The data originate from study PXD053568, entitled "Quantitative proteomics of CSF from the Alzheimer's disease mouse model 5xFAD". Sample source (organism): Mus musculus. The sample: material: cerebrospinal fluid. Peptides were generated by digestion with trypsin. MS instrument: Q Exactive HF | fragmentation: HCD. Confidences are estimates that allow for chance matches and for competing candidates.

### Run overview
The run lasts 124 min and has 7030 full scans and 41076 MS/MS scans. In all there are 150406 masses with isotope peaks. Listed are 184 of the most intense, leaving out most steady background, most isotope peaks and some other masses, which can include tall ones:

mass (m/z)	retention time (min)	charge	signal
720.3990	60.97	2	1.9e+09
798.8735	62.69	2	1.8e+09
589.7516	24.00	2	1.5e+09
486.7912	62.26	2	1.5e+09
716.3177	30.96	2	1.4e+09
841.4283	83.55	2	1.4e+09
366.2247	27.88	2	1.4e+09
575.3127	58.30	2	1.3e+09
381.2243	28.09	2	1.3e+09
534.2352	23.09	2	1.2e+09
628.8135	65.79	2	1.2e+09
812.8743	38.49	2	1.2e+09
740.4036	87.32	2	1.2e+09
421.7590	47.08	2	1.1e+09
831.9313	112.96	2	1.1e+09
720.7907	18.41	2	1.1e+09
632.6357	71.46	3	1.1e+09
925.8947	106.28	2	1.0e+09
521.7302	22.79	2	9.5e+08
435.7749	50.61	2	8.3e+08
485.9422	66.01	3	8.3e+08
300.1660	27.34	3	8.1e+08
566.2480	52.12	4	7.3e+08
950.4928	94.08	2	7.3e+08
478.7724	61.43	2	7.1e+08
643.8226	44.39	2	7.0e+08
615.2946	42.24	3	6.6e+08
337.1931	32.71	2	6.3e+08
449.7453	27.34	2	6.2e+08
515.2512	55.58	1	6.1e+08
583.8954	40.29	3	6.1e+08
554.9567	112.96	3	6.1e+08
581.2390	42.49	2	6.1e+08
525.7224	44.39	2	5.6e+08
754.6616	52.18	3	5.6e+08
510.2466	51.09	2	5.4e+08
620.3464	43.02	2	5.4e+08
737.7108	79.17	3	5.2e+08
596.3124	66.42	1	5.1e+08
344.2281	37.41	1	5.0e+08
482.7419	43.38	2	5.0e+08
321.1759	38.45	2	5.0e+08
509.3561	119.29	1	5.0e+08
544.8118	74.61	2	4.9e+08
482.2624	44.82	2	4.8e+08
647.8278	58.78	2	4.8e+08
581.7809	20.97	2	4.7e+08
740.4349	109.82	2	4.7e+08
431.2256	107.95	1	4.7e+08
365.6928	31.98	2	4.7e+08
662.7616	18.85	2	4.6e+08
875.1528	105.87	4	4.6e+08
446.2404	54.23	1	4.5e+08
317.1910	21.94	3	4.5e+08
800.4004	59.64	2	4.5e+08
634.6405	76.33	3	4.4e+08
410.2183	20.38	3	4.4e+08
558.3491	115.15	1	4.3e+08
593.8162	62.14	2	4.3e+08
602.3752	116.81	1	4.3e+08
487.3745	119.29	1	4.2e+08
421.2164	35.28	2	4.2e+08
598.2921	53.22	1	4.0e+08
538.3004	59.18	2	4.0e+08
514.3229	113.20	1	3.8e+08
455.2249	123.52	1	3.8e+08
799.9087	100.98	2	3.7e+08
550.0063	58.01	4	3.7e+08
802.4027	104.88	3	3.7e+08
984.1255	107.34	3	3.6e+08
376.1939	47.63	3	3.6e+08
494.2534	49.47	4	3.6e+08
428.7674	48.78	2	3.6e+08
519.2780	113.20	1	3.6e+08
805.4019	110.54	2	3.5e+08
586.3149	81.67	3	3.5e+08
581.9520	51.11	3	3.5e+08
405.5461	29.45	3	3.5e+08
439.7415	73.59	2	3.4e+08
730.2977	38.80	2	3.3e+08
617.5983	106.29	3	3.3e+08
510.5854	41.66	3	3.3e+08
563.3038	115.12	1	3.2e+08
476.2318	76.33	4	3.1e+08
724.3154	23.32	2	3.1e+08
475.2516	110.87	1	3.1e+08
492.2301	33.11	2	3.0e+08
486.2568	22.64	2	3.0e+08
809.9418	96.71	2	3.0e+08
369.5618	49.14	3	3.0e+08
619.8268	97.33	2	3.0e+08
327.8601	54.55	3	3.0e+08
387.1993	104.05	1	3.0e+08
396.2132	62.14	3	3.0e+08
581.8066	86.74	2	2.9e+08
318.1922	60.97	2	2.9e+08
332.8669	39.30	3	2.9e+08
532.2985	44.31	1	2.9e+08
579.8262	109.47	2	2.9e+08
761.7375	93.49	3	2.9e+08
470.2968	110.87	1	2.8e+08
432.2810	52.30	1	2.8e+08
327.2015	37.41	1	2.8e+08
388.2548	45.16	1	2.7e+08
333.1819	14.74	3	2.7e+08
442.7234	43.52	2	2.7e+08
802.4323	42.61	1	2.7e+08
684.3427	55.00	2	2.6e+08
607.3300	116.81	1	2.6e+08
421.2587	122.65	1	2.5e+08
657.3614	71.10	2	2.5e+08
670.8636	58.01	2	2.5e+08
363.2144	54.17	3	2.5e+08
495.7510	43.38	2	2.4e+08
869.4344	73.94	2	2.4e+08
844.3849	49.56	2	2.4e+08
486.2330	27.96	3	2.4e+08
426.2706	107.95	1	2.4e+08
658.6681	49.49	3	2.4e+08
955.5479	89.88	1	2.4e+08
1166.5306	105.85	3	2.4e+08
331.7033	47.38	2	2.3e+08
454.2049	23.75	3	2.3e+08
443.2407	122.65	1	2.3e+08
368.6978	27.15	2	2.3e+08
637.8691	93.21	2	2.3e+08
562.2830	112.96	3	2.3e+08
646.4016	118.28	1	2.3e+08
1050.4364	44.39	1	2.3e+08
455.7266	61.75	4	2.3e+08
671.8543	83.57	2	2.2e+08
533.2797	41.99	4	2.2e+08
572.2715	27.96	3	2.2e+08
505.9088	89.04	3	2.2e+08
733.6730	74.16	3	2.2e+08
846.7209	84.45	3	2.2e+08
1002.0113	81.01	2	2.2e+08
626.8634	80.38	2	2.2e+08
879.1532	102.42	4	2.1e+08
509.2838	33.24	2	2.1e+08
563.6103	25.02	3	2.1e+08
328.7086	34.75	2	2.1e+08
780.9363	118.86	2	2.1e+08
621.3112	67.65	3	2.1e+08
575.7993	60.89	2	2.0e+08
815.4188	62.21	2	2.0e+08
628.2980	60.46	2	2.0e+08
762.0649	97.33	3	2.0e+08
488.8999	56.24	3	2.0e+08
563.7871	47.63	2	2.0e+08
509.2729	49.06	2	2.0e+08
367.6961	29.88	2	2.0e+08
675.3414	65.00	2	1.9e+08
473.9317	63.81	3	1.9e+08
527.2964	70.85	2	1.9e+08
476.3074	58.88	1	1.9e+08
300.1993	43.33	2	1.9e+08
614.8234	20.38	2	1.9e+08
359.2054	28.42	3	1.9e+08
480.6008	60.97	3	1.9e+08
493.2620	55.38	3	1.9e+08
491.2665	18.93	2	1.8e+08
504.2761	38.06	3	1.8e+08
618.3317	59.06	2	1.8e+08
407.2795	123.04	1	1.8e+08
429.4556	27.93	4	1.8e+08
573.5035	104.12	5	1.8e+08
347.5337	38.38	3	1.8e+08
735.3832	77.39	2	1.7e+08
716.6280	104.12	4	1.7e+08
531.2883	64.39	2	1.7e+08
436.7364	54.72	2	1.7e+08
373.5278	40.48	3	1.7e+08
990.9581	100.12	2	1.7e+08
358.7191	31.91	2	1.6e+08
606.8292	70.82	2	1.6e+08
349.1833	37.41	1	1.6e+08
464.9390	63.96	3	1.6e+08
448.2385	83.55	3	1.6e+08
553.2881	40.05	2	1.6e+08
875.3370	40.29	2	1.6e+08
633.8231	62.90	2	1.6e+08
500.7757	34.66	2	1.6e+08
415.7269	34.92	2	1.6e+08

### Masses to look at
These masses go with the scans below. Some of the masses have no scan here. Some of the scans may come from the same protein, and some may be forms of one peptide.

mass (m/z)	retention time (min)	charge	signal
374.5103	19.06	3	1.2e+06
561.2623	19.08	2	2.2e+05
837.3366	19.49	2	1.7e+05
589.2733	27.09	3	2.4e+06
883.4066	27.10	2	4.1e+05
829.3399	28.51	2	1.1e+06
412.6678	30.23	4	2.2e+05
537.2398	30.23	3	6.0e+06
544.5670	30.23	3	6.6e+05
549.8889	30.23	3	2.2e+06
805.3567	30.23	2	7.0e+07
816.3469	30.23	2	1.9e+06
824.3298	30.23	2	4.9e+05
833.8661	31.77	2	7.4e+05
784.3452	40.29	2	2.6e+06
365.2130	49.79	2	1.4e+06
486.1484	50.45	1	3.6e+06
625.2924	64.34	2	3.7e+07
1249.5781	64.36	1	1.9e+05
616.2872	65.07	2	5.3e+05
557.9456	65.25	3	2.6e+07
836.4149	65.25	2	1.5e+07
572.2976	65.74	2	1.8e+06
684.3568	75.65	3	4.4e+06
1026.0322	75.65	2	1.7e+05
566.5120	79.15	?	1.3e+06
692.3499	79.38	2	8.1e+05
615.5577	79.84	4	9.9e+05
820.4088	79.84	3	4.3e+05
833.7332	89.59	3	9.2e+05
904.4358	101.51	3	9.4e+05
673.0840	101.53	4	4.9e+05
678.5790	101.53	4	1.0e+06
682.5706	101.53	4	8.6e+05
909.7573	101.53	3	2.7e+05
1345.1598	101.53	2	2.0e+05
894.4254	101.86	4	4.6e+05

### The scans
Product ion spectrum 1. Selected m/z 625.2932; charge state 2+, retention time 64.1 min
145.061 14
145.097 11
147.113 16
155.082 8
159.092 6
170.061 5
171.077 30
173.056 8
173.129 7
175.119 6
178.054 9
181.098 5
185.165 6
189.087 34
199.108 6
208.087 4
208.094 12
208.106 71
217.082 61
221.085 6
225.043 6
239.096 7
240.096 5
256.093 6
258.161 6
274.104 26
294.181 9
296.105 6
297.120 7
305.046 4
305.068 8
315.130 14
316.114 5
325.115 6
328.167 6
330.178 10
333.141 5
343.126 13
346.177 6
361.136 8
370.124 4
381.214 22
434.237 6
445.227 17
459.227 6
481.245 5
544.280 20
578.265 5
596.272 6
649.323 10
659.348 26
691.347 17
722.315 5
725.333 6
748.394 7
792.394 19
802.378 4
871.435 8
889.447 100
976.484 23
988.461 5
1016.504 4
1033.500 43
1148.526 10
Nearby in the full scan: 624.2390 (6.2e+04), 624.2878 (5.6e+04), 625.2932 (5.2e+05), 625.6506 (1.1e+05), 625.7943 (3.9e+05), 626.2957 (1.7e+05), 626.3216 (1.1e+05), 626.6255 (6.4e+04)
Fragment annotation: y7 (889.447), b2 (217.082), y9 (1033.500), a2 (189.087), b3 (274.104), y8 (976.484), y3 (381.214), y4 (544.280), y6 (792.394), y7²⁺ (445.227), y5 (691.347), y1 (147.113), internal GS (145.061), b4-H2O (343.126), y10 (1148.526), y2 (294.181), b4 (361.136), y7-H2O (871.435), internal DG (173.056), internal PTFYS (596.272), y5²⁺ (346.177), internal PT (199.108), b3-H2O (256.093), internal PT-H2O (181.098), a4 (333.141)
Suggested sequence: TDGSPTFYSFK (0.99)

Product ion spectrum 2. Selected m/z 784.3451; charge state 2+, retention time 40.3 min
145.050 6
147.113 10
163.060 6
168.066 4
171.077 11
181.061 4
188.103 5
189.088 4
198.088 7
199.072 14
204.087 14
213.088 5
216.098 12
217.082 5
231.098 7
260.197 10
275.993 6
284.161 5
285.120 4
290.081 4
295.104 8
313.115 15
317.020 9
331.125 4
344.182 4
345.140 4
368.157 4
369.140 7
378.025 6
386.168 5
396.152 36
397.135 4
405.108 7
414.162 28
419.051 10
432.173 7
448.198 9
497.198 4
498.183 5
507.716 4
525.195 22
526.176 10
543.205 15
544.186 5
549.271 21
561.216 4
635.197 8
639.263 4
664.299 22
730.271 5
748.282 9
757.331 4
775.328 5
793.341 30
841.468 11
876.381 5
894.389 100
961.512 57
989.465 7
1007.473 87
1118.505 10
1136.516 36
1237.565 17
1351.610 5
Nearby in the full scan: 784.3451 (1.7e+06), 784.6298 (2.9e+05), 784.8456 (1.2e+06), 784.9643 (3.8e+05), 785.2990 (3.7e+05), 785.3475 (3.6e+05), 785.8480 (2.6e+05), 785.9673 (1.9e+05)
Fragment annotation: y7 (894.389), y8 (1007.473), y9 (1136.516), y6 (793.341), b4-H2O (414.162), y5 (664.299), y4 (549.271), y10 (1237.565), b3-H2O (313.115), b5-H2O (543.205), b2-H2O (199.072), internal NT (216.098), y1 (147.113), y2 (260.197), y9-H2O (1118.505), internal EDC(+57.02) (405.108), b4 (432.173), internal TE (231.098), y8-H2O (989.465), internal NT-H2O (198.088), y7-H2O (876.381), internal TE-H2O (213.088), b2 (217.082), internal NT-CO (188.103), b5-NH3 (544.186), y11 (1351.610), internal C(+57.02)E (290.081), a2 (189.088), b3 (331.125), internal NTE (345.140), b5 (561.216), b7-H2O (757.331), internal TEL (344.182)
Suggested sequence: ESNTELTEDC(+57.02)EIK (0.99)

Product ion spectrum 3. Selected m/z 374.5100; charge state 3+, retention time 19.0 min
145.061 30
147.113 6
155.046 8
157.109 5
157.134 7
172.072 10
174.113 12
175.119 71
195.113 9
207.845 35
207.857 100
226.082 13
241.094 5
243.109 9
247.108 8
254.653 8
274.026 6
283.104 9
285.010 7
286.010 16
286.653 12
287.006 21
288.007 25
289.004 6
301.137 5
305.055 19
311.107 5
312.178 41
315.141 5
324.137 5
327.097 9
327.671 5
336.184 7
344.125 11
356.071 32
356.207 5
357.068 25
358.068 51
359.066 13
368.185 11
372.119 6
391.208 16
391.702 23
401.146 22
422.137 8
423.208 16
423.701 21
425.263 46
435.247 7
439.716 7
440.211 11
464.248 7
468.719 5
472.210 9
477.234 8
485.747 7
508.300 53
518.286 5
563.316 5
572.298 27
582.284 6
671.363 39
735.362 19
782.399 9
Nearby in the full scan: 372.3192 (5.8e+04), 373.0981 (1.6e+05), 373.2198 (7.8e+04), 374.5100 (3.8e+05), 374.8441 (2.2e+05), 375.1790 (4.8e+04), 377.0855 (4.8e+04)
Fragment annotation: y1 (175.119), y4-CH4SO (508.300), y3 (425.263), y2 (312.178), y5-CH4SO (671.363), b2 (145.061), y4 (572.298), y6-NH3²⁺ (423.701), y5 (735.362), y4²⁺ (286.653), y5²⁺ (368.185), y4-CH4SO²⁺ (254.653), y5-CH4SO²⁺ (336.184), b3-H2O (241.094), y1-H2O (157.109)
Suggested sequence: SGNQYM(+15.99)LHR (0.99)

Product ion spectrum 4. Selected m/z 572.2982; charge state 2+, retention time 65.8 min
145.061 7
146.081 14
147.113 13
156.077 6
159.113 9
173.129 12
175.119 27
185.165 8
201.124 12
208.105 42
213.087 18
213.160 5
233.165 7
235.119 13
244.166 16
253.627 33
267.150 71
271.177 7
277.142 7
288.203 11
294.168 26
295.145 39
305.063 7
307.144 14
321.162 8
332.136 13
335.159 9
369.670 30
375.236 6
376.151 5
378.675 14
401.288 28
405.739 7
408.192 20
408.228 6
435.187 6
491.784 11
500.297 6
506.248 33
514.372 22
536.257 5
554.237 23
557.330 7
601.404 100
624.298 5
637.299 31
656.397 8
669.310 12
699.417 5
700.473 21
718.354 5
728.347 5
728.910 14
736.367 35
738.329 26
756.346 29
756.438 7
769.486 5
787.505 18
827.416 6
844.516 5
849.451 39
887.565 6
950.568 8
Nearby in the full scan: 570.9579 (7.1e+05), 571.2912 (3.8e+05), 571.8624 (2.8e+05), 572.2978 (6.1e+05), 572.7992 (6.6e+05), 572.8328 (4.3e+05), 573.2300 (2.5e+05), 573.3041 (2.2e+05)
Fragment annotation: a2 (267.150), y7 (849.451), b2 (295.145), y6 (736.367), y5 (637.299), y3 (408.192), y2 (307.144), y1 (147.113), b3 (408.228), y6-H2O (718.354)
Suggested sequence: FFIVTQTC(+57.02)K (0.99)

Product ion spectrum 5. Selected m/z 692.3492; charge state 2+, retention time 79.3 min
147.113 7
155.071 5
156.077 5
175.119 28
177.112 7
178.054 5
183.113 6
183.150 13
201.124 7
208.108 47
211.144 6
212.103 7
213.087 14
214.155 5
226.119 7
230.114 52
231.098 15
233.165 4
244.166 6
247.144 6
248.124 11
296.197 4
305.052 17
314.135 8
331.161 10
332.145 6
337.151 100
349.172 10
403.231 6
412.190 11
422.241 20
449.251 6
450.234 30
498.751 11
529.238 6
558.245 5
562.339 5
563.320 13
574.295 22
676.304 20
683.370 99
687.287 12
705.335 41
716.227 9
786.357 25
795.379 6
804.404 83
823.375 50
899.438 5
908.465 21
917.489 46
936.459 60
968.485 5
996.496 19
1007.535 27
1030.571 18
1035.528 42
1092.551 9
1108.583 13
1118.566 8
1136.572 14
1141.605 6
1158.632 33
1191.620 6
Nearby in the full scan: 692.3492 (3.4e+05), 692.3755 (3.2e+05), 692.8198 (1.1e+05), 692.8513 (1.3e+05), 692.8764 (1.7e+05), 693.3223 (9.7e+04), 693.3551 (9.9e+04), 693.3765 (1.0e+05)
Fragment annotation: b7 (936.459), y2-H2O (230.114), b6 (823.375), b8 (1035.528), a8 (1007.535), a7 (908.465), b5 (676.304), y2-NH3 (231.098), b9 (1136.572), a9 (1108.583), b6²⁺ (412.190), y2 (248.124), y3-H2O (331.161), y3 (349.172), b9-H2O (1118.566), a6 (795.379), b4 (529.238), y3-NH3 (332.145)
Suggested sequence: RENEFFIVTQT (0.99)

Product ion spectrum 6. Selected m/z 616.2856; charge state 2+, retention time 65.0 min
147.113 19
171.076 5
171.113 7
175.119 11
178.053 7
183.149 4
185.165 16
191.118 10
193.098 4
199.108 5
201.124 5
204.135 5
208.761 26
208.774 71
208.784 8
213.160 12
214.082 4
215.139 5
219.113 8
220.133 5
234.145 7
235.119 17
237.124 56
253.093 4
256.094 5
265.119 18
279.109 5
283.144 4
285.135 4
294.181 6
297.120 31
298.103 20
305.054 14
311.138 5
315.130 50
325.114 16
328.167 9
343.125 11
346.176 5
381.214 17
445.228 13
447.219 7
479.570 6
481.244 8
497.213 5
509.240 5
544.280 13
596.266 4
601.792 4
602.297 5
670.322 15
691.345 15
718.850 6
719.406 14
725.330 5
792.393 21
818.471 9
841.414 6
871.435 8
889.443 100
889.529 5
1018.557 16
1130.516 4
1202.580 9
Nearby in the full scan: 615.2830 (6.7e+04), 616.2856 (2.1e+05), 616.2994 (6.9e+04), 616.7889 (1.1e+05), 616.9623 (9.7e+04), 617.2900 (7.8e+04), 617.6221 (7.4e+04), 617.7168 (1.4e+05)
Relative to scan 1, the neutral mass is about 18.02 Da lighter. Shared peaks include that scan's y2, y3, y4, y5, y5²⁺, y6, y7 and y7²⁺. Shifted by that mass: scan 1's b3 to 256.094, b4 to 343.125, y10 to 1130.516.
Fragment annotation: y7 (889.443), a4 (315.130), y6 (792.393), y1 (147.113), y3 (381.214), b4-H2O (325.114), y5 (691.345), y4 (544.280), y7²⁺ (445.228), b4 (343.125), y7-H2O (871.435), y2 (294.181), b3 (256.094), internal PTFY (509.240), y5²⁺ (346.176), a2 (171.076), y10 (1130.516)
Suggested sequence: TD(-18.01)GSPTFYSFK (0.65) / TDGS(-18.01)PTFYSFK (0.15) / T(-18.01)DGSPTFYSFK (0.10)

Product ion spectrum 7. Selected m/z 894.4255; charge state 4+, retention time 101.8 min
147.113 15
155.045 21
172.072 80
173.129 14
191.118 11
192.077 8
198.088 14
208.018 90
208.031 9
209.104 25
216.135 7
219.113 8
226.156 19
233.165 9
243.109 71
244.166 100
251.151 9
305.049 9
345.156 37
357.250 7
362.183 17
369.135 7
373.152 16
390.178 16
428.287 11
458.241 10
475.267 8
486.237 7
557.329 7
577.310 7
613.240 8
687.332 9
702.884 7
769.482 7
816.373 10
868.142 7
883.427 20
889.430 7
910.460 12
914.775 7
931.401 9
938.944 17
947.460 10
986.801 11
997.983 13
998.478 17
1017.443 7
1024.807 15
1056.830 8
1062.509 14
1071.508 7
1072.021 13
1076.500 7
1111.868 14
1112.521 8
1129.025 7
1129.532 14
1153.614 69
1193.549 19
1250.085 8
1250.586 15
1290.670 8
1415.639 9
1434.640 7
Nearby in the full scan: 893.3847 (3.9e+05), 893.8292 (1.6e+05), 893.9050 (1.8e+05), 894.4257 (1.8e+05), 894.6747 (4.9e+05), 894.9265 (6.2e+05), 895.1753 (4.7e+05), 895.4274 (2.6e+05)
Fragment annotation: y2 (244.166), b2 (172.072), b3 (243.109), y11 (1153.614), b2-NH3 (155.045), y16²⁺ (883.427), y2-H2O (226.156), y21²⁺ (1193.549), y18²⁺ 13C (998.478), a4 (362.183), y17-NH3²⁺ (938.944), b4 (390.178), b4-NH3 (373.152), y22²⁺ 13C (1250.586), y27³⁺ (1024.807), y1 (147.113), y28³⁺ (1062.509), y20²⁺ 13C (1129.532), y18²⁺ (997.983), internal AF-CO (191.118), y4 (428.287), y17²⁺ (947.460), b13-H2O (1415.639), internal LH (251.151), internal AF (219.113), y22²⁺ (1250.085), y12 (1290.670), b10 (1076.500), b5-NH3 (486.237), y5 (557.329), y20²⁺ (1129.025), y11²⁺ (577.310), y19²⁺ (1071.508), y3 (357.250), y7 (769.482)
Suggested sequence: GNAFLDTDNKIEDFTQSC(+57.02)DLHPGDDLVEALPK (0.99)

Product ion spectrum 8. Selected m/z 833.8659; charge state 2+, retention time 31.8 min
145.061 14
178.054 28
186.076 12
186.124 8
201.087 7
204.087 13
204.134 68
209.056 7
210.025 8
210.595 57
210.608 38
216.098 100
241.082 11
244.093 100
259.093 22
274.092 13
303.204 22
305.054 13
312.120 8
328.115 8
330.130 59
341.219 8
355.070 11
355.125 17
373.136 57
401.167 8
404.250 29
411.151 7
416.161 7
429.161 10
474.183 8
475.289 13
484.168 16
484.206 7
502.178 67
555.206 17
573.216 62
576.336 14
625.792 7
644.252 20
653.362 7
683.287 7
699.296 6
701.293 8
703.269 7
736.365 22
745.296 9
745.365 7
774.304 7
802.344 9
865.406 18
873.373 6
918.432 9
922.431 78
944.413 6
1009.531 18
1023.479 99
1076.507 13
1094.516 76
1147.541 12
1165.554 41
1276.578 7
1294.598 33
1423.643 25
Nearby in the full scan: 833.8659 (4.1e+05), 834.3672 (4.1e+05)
Fragment annotation: a2 (216.098), b2 (244.093), y10 (1023.479), y9 (922.431), y11 (1094.516), y2 (204.134), b4 (502.178), b5 (573.216), internal AEE (330.130), b3 (373.136), y12 (1165.554), y13 (1294.598), y4 (404.250), y14 (1423.643), internal EE (259.093), y7 (736.365), y3 (303.204), b6 (644.252), y8 (865.406), b3-H2O (355.125), b5-H2O (555.206), b4-H2O (484.168), y6 (576.336), a1 (145.061), y11-H2O (1076.507), y5 (475.289), y12-H2O (1147.541), internal EE-H2O (241.082), b7 (745.296), y2-H2O (186.124), internal AEE-H2O (312.120), internal AEEA (401.167), a4 (474.183), internal AE (201.087), y13-H2O (1276.578)
Suggested sequence: (+57.02)-DAEEAATGEC(+57.02)TATVGK (0.55) / D(+57.02)AEEAATGEC(+57.02)TATVGK (0.15) / something unlisted (0.30)

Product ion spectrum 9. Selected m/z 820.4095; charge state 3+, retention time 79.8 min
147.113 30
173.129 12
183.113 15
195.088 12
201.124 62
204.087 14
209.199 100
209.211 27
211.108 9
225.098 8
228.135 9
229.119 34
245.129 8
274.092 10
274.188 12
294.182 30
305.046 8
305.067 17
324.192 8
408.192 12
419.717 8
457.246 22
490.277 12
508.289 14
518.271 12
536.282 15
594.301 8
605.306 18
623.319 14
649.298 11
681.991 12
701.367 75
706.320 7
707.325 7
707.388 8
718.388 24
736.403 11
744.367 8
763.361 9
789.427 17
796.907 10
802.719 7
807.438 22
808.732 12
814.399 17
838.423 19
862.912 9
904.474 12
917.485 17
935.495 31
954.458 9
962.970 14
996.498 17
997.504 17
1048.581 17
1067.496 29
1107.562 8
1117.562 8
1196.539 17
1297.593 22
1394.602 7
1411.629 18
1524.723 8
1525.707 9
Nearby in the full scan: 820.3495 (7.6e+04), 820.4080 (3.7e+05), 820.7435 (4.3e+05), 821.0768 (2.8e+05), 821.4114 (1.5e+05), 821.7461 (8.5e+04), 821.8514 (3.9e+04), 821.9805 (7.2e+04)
Fragment annotation: y5 (701.367), a2 (201.124), b2 (229.119), b9 (935.495), y1 (147.113), y2 (294.182), y8 (1067.496), b7-H2O (718.388), y3 (457.246), y10 (1297.593), b8 (807.438), y6 (838.423), y11 (1411.629), b6-H2O (605.306), b8-H2O (789.427), b10 (1048.581), parent-H2O³⁺ (814.399), y9 (1196.539), b9-H2O (917.485), b5 (536.282), a5 (508.289), b6 (623.319), internal PFY (408.192), internal GH (195.088), b5-H2O (518.271), b7 (736.403), y10²⁺ (649.298), b2-H2O (211.108), internal LN (228.135), internal PF (245.129), b3-H2O (324.192), internal HS (225.098), y12 (1524.723), y19³⁺ (744.367), y6²⁺ (419.717), y11-NH3 (1394.602), y11²⁺ (706.320)
Suggested sequence: EVLGHSIAQLNTENDHPFYFK (0.99)

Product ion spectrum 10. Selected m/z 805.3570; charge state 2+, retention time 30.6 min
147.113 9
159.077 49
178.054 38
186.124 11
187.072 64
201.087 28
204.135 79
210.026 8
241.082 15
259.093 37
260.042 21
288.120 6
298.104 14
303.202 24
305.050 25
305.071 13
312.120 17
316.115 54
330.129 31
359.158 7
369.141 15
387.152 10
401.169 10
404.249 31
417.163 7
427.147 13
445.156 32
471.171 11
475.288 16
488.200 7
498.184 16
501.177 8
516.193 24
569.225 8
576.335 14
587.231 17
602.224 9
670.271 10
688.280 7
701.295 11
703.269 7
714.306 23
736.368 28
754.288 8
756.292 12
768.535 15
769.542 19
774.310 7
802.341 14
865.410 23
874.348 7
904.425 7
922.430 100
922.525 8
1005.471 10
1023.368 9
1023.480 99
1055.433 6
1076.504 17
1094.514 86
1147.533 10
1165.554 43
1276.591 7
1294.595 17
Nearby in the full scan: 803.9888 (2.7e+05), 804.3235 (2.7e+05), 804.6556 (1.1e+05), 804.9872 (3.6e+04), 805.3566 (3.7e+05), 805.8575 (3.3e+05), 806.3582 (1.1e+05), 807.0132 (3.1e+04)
Fragment annotation: y9 (922.430), y10 (1023.480), y11 (1094.514), y2 (204.135), b2 (187.072), b3 (316.115), a2 (159.077), y12 (1165.554), internal EE (259.093), b4 (445.156), internal AEE (330.129), y4 (404.249), y7 (736.368), internal AE (201.087), y3 (303.202), b5 (516.193), y8 (865.410), y11-H2O (1076.504), y13 (1294.595), b6 (587.231), internal AEE-H2O (312.120), y5 (475.288), b5-H2O (498.184), internal EE-H2O (241.082), y6 (576.335), b3-H2O (298.104), b4-H2O (427.147), y2-H2O (186.124), internal AEEA (401.169), b7-H2O (670.271), y12-H2O (1147.533), y10-H2O (1005.471), y1 (147.113), b6-H2O (569.225), b7 (688.280), b9 (874.348), y9-H2O (904.425), a5 (488.200), a4 (417.163), internal ATGE (359.158), y13-H2O (1276.591), a3 (288.120)
Suggested sequence: DAEEAATGEC(+57.02)TATVGK (0.99)

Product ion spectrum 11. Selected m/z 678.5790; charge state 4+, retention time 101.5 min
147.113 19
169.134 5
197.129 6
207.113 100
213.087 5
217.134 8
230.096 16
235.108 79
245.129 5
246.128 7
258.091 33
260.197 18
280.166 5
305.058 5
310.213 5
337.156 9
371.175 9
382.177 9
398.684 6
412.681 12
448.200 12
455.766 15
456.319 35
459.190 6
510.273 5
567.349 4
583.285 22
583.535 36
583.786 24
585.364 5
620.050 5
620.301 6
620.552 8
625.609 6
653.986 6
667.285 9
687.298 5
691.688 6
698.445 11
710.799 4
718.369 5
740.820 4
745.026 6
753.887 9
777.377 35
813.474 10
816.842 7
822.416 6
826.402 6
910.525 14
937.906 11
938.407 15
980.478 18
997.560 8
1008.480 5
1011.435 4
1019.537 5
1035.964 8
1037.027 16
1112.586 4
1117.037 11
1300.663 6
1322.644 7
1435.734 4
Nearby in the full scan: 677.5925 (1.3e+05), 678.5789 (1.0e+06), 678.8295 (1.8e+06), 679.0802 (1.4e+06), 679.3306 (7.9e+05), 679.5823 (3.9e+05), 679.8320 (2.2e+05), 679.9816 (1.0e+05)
Fragment annotation: a2 (207.113), b2 (235.108), y21⁴⁺ 13C (583.535), y4 (456.319), y21³⁺ (777.377), internal PC(+57.02) (258.091), y21⁴⁺ 13C2 (583.786), y21⁴⁺ (583.285), y1 (147.113), y18²⁺ (980.478), y2 (260.197), internal PC(+57.02)-CO (230.096), y19²⁺ (1037.027), y8²⁺ (455.766), y8 (910.525), y6 (698.445), y20²⁺ (1117.037), y7 (813.474), y14²⁺ (753.887), b3 (382.177), internal PC(+57.02)I (371.175), y22⁴⁺ 13C2 (620.552), y9 (997.560), internal FP-CO (217.134), y12 (1322.644), y22⁴⁺ 13C (620.301), y19³⁺ (691.688), y18³⁺ (653.986), y20³⁺ (745.026), y22³⁺ (826.402), internal PV (197.129), y15²⁺ (822.416), y5 (585.364), y22⁴⁺ (620.050), y13²⁺ (718.369), internal PD (213.087), internal FP (245.129), internal PC(+57.02)IGC(+57.02)V (687.298), internal PVL (310.213), internal PV-CO (169.134), y5-H2O (567.349), y13 (1435.734)
Suggested sequence: AYFPC(+57.02)IGC(+57.02)VHAISTDSPDLEPVLK + a sodium ion in place of a proton (+21.982 Da) (site open) (0.90)

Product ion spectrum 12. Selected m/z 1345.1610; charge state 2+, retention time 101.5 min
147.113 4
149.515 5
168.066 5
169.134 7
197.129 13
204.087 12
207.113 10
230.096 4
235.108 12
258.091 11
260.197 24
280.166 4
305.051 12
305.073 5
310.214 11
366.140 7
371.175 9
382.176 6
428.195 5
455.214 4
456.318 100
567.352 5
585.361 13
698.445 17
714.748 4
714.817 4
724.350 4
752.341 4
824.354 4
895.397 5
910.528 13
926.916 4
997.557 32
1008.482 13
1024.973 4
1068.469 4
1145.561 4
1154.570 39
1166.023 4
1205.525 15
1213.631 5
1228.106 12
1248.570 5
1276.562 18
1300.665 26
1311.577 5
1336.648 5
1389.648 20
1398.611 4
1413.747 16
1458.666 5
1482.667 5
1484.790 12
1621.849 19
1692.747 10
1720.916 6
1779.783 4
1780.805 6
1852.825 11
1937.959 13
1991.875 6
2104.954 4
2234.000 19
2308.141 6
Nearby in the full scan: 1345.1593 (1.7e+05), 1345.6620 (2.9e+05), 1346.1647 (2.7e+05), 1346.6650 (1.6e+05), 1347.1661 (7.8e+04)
Compared with scan 11, this peptide measures about 21.98 Da lighter. Shared peaks include that scan's b3, y1, y2, y4, y5, y6, y8 and y9. Shifted by that mass: scan 11's y12 to 1300.665, y13 to 1413.747.
Fragment annotation: y4 (456.318), y21²⁺ (1154.570), y9 (997.557), y12 (1300.665), y2 (260.197), b12 (1389.648), b20 (2234.000), y15 (1621.849), b11 (1276.562), y6 (698.445), y13 (1413.747), b10 (1205.525), internal PV (197.129), y8 (910.528), y18 (1937.959), y5 (585.361), b2 (235.108), y22²⁺ (1228.106), y14 (1484.790), internal PC(+57.02) (258.091), internal PVL (310.214), a2 (207.113), b15 (1692.747), internal PC(+57.02)I (371.175), internal PV-CO (169.134), y16 (1720.916), b18 (1991.875), y21 (2308.141), b3 (382.176), y5-H2O (567.352), y11 (1213.631), b13-H2O (1458.666), parent-NH3²⁺ (1336.648), internal PC(+57.02)IG (428.195), a11 (1248.570), y21-H2O²⁺ (1145.561), b16 (1779.783), a6 (724.350), internal PDLE (455.214), y1 (147.113), b9 (1068.469), b21²⁺ (1166.023), b19 (2104.954), b6 (752.341), internal PC(+57.02)-CO (230.096)
Suggested sequence: AYFPC(+57.02)IGC(+57.02)VHAISTDSPDLEPVLK (0.99)

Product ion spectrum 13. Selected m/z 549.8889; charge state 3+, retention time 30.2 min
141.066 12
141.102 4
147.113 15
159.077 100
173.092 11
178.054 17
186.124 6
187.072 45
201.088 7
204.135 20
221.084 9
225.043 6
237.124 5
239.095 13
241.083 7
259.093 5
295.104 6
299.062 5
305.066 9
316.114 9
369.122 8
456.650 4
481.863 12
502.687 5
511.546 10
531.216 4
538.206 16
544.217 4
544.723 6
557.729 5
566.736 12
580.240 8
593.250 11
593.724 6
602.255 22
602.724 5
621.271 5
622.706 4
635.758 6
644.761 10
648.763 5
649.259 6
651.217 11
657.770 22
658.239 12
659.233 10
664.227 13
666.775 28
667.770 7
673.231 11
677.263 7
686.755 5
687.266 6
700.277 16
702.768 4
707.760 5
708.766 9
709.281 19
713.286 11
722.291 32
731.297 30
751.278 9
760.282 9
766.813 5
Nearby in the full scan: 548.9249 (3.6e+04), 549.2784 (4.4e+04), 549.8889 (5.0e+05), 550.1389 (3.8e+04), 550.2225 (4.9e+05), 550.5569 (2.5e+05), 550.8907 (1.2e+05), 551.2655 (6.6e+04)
Relative to scan 10, the neutral mass is about 37.95 Da heavier. The peaks in common include scan 10's b2, b3, y1 and y2.
Fragment annotation: a2 (159.077), b2 (187.072), y14-H2O²⁺ (722.291), y14²⁺ (731.297), y13²⁺ (666.775), y13-H2O²⁺ (657.770), y12²⁺ (602.255), y2 (204.135), y1 (147.113), y11²⁺ (566.736), internal AT (173.092), y12-H2O²⁺ (593.250), y15³⁺ (511.546), b3 (316.114), internal AE (201.088), internal EE-H2O (241.083), y2-H2O (186.124), y11-H2O²⁺ (557.729), y15²⁺ (766.813), internal EE (259.093), parent-NH3³⁺ (544.217), y10²⁺ (531.216)
Suggested sequence: DAEEAATGEC(+57.02)TATVGK with a calcium ion in place of two protons (+37.947 Da); the site is not settled (0.90)

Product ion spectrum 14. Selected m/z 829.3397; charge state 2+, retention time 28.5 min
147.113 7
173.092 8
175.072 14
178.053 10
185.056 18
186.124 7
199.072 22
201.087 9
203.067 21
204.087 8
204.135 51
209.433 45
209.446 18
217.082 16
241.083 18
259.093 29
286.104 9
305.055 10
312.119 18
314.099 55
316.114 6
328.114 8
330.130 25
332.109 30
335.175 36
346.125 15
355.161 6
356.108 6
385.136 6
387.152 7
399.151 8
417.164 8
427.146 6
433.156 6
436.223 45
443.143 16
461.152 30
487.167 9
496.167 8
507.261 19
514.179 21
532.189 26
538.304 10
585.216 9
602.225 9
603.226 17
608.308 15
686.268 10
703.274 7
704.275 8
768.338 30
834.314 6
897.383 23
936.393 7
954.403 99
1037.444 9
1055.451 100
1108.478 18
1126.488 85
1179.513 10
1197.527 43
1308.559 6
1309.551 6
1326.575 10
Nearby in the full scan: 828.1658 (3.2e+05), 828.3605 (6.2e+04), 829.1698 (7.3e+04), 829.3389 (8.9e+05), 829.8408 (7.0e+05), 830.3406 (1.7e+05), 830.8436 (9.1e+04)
Fragment annotation: y10 (1055.451), y9 (954.403), y11 (1126.488), b3-H2O (314.099), y2 (204.135), y4 (436.223), y12 (1197.527), y3 (335.175), y7 (768.338), b3 (332.109), b4 (461.152), internal EE (259.093), b5 (532.189), internal EEA (330.130), y8 (897.383), internal SE-H2O (199.072), b5-H2O (514.179), b2 (203.067), y5 (507.261), b2-H2O (185.056), internal EE-H2O (241.083), y11-H2O (1108.478), internal EEA-H2O (312.119), b6 (603.226), internal SE (217.082), b4-H2O (443.143), internal SEE (346.125), y6 (608.308), a2 (175.072), y13 (1326.575), y12-H2O (1179.513), b7-H2O (686.268), y10-H2O (1037.444), internal EA (201.087), b6-H2O (585.216), b7 (704.275), internal SEEA (417.164), internal AT (173.092), internal SEE-H2O (328.114), y2-H2O (186.124), y1 (147.113), y9-H2O (936.393), y13-NH3 (1309.551), y13-H2O (1308.559), a4 (433.156)
Suggested sequence: DSEEAATGEC(+57.02)TATMGK (0.99)

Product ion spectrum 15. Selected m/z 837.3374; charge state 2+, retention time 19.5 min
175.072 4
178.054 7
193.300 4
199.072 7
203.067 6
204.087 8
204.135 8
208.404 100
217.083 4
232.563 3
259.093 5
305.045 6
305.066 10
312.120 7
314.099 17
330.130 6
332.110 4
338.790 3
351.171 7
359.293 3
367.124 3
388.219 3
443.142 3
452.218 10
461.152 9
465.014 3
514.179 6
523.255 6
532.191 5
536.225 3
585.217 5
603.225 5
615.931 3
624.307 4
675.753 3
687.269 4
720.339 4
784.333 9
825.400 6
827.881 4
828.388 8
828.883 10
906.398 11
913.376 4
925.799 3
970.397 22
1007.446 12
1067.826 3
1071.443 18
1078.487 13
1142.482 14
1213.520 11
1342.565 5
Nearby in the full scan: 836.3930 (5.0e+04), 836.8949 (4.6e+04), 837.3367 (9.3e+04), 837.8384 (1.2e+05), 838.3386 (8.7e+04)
Compared with scan 14, this peptide measures about 16.00 Da heavier. Shared peaks include scan 14's b2, b3, b4, b5, b6 and y2. Moved by the same mass: that scan's y3 to 351.171, y4 to 452.218, y5 to 523.255, y6 to 624.307, y7 to 784.333.
Fragment annotation: y9 (970.397), y10 (1071.443), b3-H2O (314.099), y11 (1142.482), y11-CH4SO (1078.487), y10-CH4SO (1007.446), y9-CH4SO (906.398), y12 (1213.520), y4 (452.218), y7 (784.333), b4 (461.152), y2 (204.135), internal SE-H2O (199.072), y3 (351.171), internal EEA-H2O (312.120), b5-H2O (514.179), b2 (203.067), internal EEA (330.130), y5 (523.255), b5 (532.191), b6 (603.225), b6-H2O (585.217), internal EE (259.093), y13 (1342.565), b3 (332.110), y6 (624.307), a2 (175.072), y8 (913.376), internal SE (217.083), y7-CH4SO (720.339), b4-H2O (443.142), y10²⁺ (536.225), y4-CH4SO (388.219)
Suggested sequence: DSEEAATGEC(+57.02)TATM(+15.99)GK (0.99)

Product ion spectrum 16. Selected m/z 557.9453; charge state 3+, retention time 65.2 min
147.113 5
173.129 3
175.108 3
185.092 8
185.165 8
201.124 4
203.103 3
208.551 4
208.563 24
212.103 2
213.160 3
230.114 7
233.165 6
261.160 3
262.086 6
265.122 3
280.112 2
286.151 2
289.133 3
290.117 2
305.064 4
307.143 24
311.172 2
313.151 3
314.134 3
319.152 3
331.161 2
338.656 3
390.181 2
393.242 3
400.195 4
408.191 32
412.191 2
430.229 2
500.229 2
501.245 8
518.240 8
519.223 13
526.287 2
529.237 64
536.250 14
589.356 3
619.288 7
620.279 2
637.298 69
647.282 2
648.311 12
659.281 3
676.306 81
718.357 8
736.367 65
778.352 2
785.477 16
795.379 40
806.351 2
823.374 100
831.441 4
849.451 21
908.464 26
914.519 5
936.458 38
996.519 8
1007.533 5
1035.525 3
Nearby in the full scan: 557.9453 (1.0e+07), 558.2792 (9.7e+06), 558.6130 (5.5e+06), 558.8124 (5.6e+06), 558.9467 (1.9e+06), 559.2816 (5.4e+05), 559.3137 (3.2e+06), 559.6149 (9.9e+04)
Compared with scan 5, this peptide measures about 288.13 Da heavier. The peaks in common include scan 5's b4, b5, b6, b6²⁺, b7 and b8. Shifted by that mass: that scan's y2 to 536.250 (y4 here), y3 to 637.298 (y5 here).
Fragment annotation: b6 (823.374), b5 (676.306), y5 (637.298), y6 (736.367), b4 (529.237), a6 (795.379), b7 (936.458), y3 (408.191), a7 (908.464), y2 (307.143), y7 (849.451), y4 (536.250), y4-NH3 (519.223), a5 (648.311), y6-H2O (718.357), y4-H2O (518.240), y8 (996.519), a4 (501.245), internal IV-CO (185.165), y5-H2O (619.288), internal TQ (230.114), internal TC(+57.02) (262.086), internal FI-CO (233.165), y1 (147.113), a8 (1007.533), b3 (400.195), y7-H2O (831.441), internal VT (201.124), internal IV (213.160), y2-H2O (289.133), internal VT-CO (173.129), internal FI (261.160), y5²⁺ (319.152), b5-NH3 (659.281), b8 (1035.525), b5²⁺ (338.656), internal TQT-H2O (313.151), b4²⁺ (265.122), internal TQT (331.161), internal TQ-H2O (212.103), b2 (286.151), y2-NH3 (290.117), internal VTQT (430.229), b6-NH3 (806.351), b6²⁺ (412.191), y3-H2O (390.181)
Suggested sequence: RENEFFIVTQTC(+57.02)K (0.99)

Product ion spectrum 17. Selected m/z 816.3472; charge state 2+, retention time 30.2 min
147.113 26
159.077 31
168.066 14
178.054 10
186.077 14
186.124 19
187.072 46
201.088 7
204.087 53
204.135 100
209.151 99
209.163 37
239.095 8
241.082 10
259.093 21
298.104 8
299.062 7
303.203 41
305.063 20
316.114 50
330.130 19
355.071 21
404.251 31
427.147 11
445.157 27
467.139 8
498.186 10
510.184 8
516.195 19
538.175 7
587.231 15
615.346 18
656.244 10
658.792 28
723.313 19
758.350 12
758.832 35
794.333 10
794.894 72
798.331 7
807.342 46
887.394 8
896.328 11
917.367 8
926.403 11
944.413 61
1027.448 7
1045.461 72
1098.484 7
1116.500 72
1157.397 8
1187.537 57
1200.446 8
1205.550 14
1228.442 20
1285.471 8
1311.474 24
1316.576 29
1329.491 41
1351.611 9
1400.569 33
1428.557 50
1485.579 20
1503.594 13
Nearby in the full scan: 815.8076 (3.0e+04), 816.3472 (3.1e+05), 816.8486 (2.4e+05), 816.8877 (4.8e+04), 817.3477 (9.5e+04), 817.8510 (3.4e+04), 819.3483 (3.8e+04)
Relative to scan 10, the neutral mass is about 21.98 Da heavier. Recurring here: scan 10's b3, b4, b5, b6, y1, y2, y3 and y4. Moved by the same mass: scan 10's b9 to 896.328, y8 to 887.394, y9 to 944.413, y10 to 1045.461, y11 to 1116.500.
Fragment annotation: y2 (204.135), y11 (1116.500), y10 (1045.461), y9 (944.413), y12 (1187.537), b3 (316.114), b14 (1428.557), b2 (187.072), parent-H2O²⁺ (807.342), y3 (303.203), b13 (1329.491), y15²⁺ (758.832), a14 (1400.569), y4 (404.251), a2 (159.077), y13 (1316.576), y13²⁺ (658.792), b4 (445.157), y1 (147.113), b13-H2O (1311.474), internal EE (259.093), b15 (1485.579), b12 (1228.442), b5 (516.195), y2-H2O (186.124), internal AEE (330.130), y14²⁺ (723.313), b6 (587.231), y9-H2O (926.403), b4-H2O (427.147), b9 (896.328), b5-H2O (498.186), internal EE-H2O (241.082), y8 (887.394), b3-H2O (298.104), a12 (1200.446), b11 (1157.397), internal AE (201.088), y11-H2O (1098.484), y10-H2O (1027.448)
Suggested sequence: DAEEAATGEC(+57.02)TATVGK and a sodium ion in place of a proton (+21.982 Da), position not fixed by the fragments (0.90)

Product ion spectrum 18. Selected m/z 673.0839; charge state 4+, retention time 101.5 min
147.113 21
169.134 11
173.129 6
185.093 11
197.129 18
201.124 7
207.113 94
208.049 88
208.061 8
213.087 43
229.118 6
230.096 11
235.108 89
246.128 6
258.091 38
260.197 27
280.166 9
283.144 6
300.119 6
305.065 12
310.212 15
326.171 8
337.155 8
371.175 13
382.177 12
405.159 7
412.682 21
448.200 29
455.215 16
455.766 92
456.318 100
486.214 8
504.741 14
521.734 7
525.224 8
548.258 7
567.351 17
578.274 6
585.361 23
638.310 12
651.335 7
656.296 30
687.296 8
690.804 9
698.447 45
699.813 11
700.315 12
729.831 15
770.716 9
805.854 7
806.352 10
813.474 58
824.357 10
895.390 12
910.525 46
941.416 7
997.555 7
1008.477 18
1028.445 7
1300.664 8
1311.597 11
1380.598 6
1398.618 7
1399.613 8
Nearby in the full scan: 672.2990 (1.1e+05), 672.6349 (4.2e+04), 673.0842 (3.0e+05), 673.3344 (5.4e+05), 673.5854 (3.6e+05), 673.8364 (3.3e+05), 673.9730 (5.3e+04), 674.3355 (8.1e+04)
Same neutral mass as scan 12, in a different charge state and at about the same time. Shared peaks include scan 12's y1, y2, y4, y5, y6, y8, y9 and y12.
Fragment annotation: y4 (456.318), a2 (207.113), y8²⁺ (455.766), b2 (235.108), y7 (813.474), y8 (910.525), y6 (698.447), internal PD (213.087), internal PC(+57.02) (258.091), y2 (260.197), y5 (585.361), y1 (147.113), internal PV (197.129), y5-H2O (567.351), internal PDLE (455.215), internal PVL (310.212), b13-H2O²⁺ (729.831), internal PC(+57.02)I (371.175), b3 (382.177), internal PV-CO (169.134), internal PC(+57.02)-CO (230.096), internal SP (185.093), internal PC(+57.02)IGC(+57.02)V (687.296), y12 (1300.664), internal PDL (326.171), y9 (997.555), internal IS (201.124), internal FPC(+57.02) (405.159), internal PDLEPV (651.335), internal DSP (300.119), internal IS-CO (173.129), internal DL (229.118)
Suggested sequence: AYFPC(+57.02)IGC(+57.02)VHAISTDSPDLEPVLK (0.90)

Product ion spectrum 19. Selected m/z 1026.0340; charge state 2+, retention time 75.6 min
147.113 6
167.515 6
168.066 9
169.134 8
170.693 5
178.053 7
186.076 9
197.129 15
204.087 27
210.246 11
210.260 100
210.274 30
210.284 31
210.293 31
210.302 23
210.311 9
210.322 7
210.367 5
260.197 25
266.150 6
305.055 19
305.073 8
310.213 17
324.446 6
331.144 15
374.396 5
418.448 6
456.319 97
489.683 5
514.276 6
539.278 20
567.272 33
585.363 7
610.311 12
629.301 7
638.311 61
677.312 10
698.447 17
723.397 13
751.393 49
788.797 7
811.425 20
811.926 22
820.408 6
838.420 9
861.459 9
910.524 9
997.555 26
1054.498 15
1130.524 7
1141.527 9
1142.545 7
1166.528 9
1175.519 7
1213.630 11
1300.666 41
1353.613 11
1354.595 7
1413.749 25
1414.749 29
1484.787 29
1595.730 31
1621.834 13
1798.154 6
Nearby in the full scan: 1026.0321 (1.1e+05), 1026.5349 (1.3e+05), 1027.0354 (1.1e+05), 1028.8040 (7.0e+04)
Relative to scan 18, this peptide measures about 638.25 Da lighter. The peaks in common include scan 18's y1, y2, y4, y5, y6, y8, y9 and y12.
Fragment annotation: y4 (456.319), b6 (638.311), b7 (751.393), y12 (1300.666), b5 (567.272), b15 (1595.730), y13 13C (1414.749), y14 (1484.787), y9 (997.555), y2 (260.197), y13 (1413.749), y15²⁺ 13C (811.926), a5 (539.278), y15²⁺ (811.425), y6 (698.447), internal PVL (310.213), b10 (1054.498), b3 (331.144), internal PV (197.129), a7 (723.397), y15 (1621.834), a6 (610.311), y11 (1213.630), b13 (1353.613), b13²⁺ (677.312), y8 (910.524), b11 (1141.527), b8 (838.420), internal PV-CO (169.134), y5 (585.363), y1 (147.113), b8-H2O (820.408)
Suggested sequence: IGC(+57.02)VHAISTDSPDLEPVLK (0.99)

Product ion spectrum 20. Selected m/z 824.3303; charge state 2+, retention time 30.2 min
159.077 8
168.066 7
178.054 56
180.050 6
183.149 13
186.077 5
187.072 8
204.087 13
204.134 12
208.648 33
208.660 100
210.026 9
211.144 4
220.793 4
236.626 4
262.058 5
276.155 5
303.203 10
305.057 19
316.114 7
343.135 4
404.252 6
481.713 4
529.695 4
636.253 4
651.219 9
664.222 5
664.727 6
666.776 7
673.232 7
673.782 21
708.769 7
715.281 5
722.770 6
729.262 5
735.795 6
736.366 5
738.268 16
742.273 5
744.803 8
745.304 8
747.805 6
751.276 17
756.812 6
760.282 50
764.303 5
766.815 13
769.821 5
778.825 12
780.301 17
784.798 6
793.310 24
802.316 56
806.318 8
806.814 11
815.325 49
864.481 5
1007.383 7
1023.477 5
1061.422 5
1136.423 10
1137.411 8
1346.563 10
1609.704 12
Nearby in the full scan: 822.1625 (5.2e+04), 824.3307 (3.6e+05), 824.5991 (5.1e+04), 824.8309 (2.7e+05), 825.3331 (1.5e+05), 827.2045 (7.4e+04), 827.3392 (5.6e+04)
Same neutral mass as scan 13, at another charge and at about the same time. Shared peaks include that scan's b2, b3, y2, y13²⁺ and y15²⁺.
Fragment annotation: parent-H2O²⁺ (815.325), y15²⁺ (766.815), y2 (204.134), y3 (303.203), b8 (745.304), a2 (159.077), b2 (187.072), b3 (316.114), y13²⁺ (666.776), y4 (404.252), y10 (1061.422), y7 (736.366)
Suggested sequence: DAEEAATGEC(+57.02)TATVGK, carrying a calcium ion in place of two protons (+37.947 Da) at an undetermined site (0.75) / something unlisted (0.25)

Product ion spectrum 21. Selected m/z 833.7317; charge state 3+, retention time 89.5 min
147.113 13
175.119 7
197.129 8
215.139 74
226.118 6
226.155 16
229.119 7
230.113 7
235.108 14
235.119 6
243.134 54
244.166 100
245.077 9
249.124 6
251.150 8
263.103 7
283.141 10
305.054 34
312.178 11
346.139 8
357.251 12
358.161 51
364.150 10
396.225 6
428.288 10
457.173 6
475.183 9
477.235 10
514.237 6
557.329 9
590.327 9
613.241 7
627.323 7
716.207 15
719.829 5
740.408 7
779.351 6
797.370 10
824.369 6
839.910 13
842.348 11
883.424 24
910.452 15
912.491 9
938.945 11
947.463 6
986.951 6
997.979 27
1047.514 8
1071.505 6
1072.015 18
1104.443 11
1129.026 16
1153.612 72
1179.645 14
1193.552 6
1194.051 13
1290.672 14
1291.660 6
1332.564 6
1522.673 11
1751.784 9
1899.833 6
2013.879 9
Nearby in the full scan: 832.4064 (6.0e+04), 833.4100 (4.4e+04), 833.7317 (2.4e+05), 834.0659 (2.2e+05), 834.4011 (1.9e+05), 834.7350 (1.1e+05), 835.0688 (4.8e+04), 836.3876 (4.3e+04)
Compared with scan 7, the neutral mass is about 1075.50 Da lighter. The peaks in common include that scan's y11, y12, y16²⁺, y17²⁺, y18²⁺, y19²⁺, y20²⁺ and y21²⁺.
Fragment annotation: y2 (244.166), a2 (215.139), y11 (1153.612), b2 (243.134), b3 (358.161), y18²⁺ (997.979), y16²⁺ (883.424), y20²⁺ (1129.026), y2-H2O (226.155), internal DF-CO (235.108), y12 (1290.672), y1 (147.113), y15²⁺ (839.910), y21²⁺ 13C (1194.051), y3 (357.251), y17-NH3²⁺ (938.945), y4 (428.288), internal DFT (364.150), internal ED (245.077), y5 (557.329), internal LH (251.150), internal DFT-H2O (346.139), internal TQ (230.113), internal DF (263.103), internal DL (229.119), y19²⁺ (1071.505), internal HP (235.119), internal FT (249.124), y21²⁺ (1193.552), y17²⁺ (947.463)
Suggested sequence: IEDFTQSC(+57.02)DLHPGDDLVEALPK (0.99)

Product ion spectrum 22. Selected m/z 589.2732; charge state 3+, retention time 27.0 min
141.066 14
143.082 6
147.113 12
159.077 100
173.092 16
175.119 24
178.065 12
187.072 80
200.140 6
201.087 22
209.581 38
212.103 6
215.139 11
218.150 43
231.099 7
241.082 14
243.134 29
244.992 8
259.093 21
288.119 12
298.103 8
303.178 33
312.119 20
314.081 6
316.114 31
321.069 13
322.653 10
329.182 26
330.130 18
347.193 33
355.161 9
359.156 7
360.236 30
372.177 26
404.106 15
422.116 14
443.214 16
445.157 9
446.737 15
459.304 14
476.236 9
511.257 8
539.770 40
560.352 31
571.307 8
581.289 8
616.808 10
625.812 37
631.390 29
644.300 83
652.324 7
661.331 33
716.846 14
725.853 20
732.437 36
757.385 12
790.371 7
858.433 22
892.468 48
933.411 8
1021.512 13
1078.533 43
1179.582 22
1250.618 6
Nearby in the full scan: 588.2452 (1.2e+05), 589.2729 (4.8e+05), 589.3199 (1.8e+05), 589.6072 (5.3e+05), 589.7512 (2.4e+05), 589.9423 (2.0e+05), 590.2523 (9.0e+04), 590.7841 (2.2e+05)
Relative to scan 10, this peptide measures about 156.10 Da heavier. Shared peaks include that scan's b2, b3 and b4. Shifted by that mass: that scan's y2 to 360.236 (y3 here), y3 to 459.304 (y4 here), y4 to 560.352 (y5 here), y5 to 631.390 (y6 here), y6 to 732.437 (y7 here).
Fragment annotation: a2 (159.077), b2 (187.072), y8 (892.468), y10 (1078.533), y10²⁺ (539.770), y12²⁺ (625.812), y7 (732.437), y13²⁺ (661.331), y5 (560.352), b3 (316.114), y3 (360.236), y6 (631.390), internal ATVG (329.182), y1 (175.119), internal AE (201.087), y11 (1179.582), internal EE (259.093), y14²⁺ (725.853), internal AEE-H2O (312.119), internal AEE (330.130), internal AT (173.092), y8²⁺ (446.737), internal EE-H2O (241.082), y4 (459.304), y14-H2O²⁺ (716.846), y9 (1021.512), a3 (288.119), y12-H2O²⁺ (616.808), b4 (445.157), y11-H2O²⁺ (581.289), y9²⁺ (511.257), b3-H2O (298.103), y13-H2O²⁺ (652.324), internal EE-CO (231.099), internal ATGE (359.156), y15²⁺ (790.371), y12 (1250.618), internal AA (143.082)
Suggested sequence: DAEEAATGEC(+57.02)TATVGKR (0.99)
Apparently also in the isolation window: C(+57.02)C(+57.02)TLPEDQR, charge 2, m/z 589.75; its peaks: y2 (303.178), b2 (321.069), b3 (422.116), y5 (644.300), y6 (757.385), y7 (858.433)

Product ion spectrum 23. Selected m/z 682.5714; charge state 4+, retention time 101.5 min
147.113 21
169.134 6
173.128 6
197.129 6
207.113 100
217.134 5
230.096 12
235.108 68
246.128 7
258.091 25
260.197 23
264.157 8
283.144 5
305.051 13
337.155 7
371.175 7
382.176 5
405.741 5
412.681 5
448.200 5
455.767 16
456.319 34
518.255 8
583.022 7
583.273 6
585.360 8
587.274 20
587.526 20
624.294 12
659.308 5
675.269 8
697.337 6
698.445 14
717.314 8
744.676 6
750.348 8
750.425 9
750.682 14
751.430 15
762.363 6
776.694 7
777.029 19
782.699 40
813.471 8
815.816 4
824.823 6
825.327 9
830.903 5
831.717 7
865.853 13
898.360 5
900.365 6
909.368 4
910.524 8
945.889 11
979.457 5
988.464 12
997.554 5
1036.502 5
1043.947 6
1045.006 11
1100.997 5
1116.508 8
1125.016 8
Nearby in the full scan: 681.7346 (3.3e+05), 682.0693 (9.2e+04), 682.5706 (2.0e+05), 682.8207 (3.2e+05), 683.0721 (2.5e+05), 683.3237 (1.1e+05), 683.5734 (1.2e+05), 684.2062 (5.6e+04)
Compared with scan 12, the neutral mass is about 37.95 Da heavier. Recurring here: scan 12's b3, y1, y2, y4, y5, y6, y8 and y9.
Fragment annotation: a2 (207.113), b2 (235.108), y21³⁺ (782.699), y4 (456.319), internal PC(+57.02) (258.091), y2 (260.197), y1 (147.113), y21⁴⁺ 13C (587.526), y21⁴⁺ (587.274), y8²⁺ (455.767), y20³⁺ 13C (750.682), y6 (698.445), b15²⁺ (865.853), y18²⁺ (988.464), internal PC(+57.02)-CO (230.096), y19²⁺ (1045.006), y7 (813.471), y20³⁺ (750.348), y8 (910.524), y5 (585.360), y20²⁺ (1125.016), y20-NH3²⁺ (1116.508), y22³⁺ (831.717), internal PC(+57.02)I (371.175), internal PV (197.129), b16-H2O²⁺ (900.365), internal PV-CO (169.134), y19-NH3²⁺ (1036.502), b3 (382.176), y18³⁺ (659.308), y9 (997.554), y18-H2O²⁺ (979.457), b16²⁺ (909.368)
Suggested sequence: AYFPC(+57.02)IGC(+57.02)VHAISTDSPDLEPVLK, carrying a potassium ion in place of a proton (+37.956 Da) at an undetermined site (0.90)

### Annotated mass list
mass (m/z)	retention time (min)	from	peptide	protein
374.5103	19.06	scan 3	SGNQYM(+15.99)LHR	Kng1
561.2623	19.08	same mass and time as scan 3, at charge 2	SGNQYM(+15.99)LHR	Kng1
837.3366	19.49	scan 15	DSEEAATGEC(+57.02)TATM(+15.99)GK	a variant or close relative of Kng1
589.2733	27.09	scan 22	DAEEAATGEC(+57.02)TATVGKR	Kng1
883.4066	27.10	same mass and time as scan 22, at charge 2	DAEEAATGEC(+57.02)TATVGKR	Kng1
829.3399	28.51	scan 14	DSEEAATGEC(+57.02)TATMGK	a variant or close relative of Kng1
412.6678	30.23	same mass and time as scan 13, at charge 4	DAEEAATGEC(+57.02)TATVGK, carrying a calcium ion in place of two protons (+37.947 Da) at an undetermined site	Kng1
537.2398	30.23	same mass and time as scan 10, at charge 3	DAEEAATGEC(+57.02)TATVGK	Kng1
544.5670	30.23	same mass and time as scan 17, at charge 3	DAEEAATGEC(+57.02)TATVGK + a sodium ion in place of a proton (+21.982 Da) (site open)	Kng1
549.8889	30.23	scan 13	DAEEAATGEC(+57.02)TATVGK with a calcium ion in place of two protons (+37.947 Da) (unlocalised)	Kng1
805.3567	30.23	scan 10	DAEEAATGEC(+57.02)TATVGK	Kng1
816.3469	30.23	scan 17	DAEEAATGEC(+57.02)TATVGK with a sodium ion in place of a proton (+21.982 Da); the site is not settled	Kng1
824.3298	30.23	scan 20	DAEEAATGEC(+57.02)TATVGK and a calcium ion in place of two protons (+37.947 Da), position not fixed by the fragments (uncertain)	Kng1, if the peptide is right
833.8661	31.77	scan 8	(+57.02)-DAEEAATGEC(+57.02)TATVGK (uncertain)	Kng1, if the peptide is right
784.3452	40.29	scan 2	ESNTELTEDC(+57.02)EIK	a variant or close relative of Kng1
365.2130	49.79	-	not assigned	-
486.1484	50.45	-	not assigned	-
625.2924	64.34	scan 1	TDGSPTFYSFK	Kng1
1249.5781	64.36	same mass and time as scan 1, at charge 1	TDGSPTFYSFK	Kng1
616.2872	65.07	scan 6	TD(-18.01)GSPTFYSFK (site uncertain)	Kng1
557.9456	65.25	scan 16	RENEFFIVTQTC(+57.02)K	Kng1
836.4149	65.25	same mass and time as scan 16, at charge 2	RENEFFIVTQTC(+57.02)K	Kng1
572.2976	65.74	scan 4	FFIVTQTC(+57.02)K	Kng1
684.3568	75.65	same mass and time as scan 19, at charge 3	IGC(+57.02)VHAISTDSPDLEPVLK	Kng1
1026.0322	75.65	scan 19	IGC(+57.02)VHAISTDSPDLEPVLK	Kng1
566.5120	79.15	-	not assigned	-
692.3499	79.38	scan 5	RENEFFIVTQT	Kng1
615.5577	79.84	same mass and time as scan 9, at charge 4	EVLGHSIAQLNTENDHPFYFK	a variant or close relative of Kng1
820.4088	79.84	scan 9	EVLGHSIAQLNTENDHPFYFK	a variant or close relative of Kng1
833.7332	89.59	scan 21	IEDFTQSC(+57.02)DLHPGDDLVEALPK	a variant or close relative of Kng1
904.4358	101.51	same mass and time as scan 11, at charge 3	AYFPC(+57.02)IGC(+57.02)VHAISTDSPDLEPVLK with a sodium ion in place of a proton (+21.982 Da) (unlocalised)	Kng1
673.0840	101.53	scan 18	AYFPC(+57.02)IGC(+57.02)VHAISTDSPDLEPVLK	Kng1
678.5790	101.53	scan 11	AYFPC(+57.02)IGC(+57.02)VHAISTDSPDLEPVLK, carrying a sodium ion in place of a proton (+21.982 Da) at an undetermined site	Kng1
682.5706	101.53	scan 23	AYFPC(+57.02)IGC(+57.02)VHAISTDSPDLEPVLK with a potassium ion in place of a proton (+37.956 Da); the site is not settled	Kng1
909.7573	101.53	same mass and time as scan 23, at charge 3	AYFPC(+57.02)IGC(+57.02)VHAISTDSPDLEPVLK with a potassium ion in place of a proton (+37.956 Da) (unlocalised)	Kng1
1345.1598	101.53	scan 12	AYFPC(+57.02)IGC(+57.02)VHAISTDSPDLEPVLK	Kng1
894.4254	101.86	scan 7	GNAFLDTDNKIEDFTQSC(+57.02)DLHPGDDLVEALPK	a variant or close relative of Kng1

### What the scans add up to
- Scans 1, 2, 3, 4, 5, 6, 7, 9, 10, 11, 12, 13, 14, 15, 16, 17, 18, 19, 21, 22 and 23: 14 peptides of Kininogen-1 (Kng1, O08677) or of its close relatives. Scans 8 and 20 may belong here too.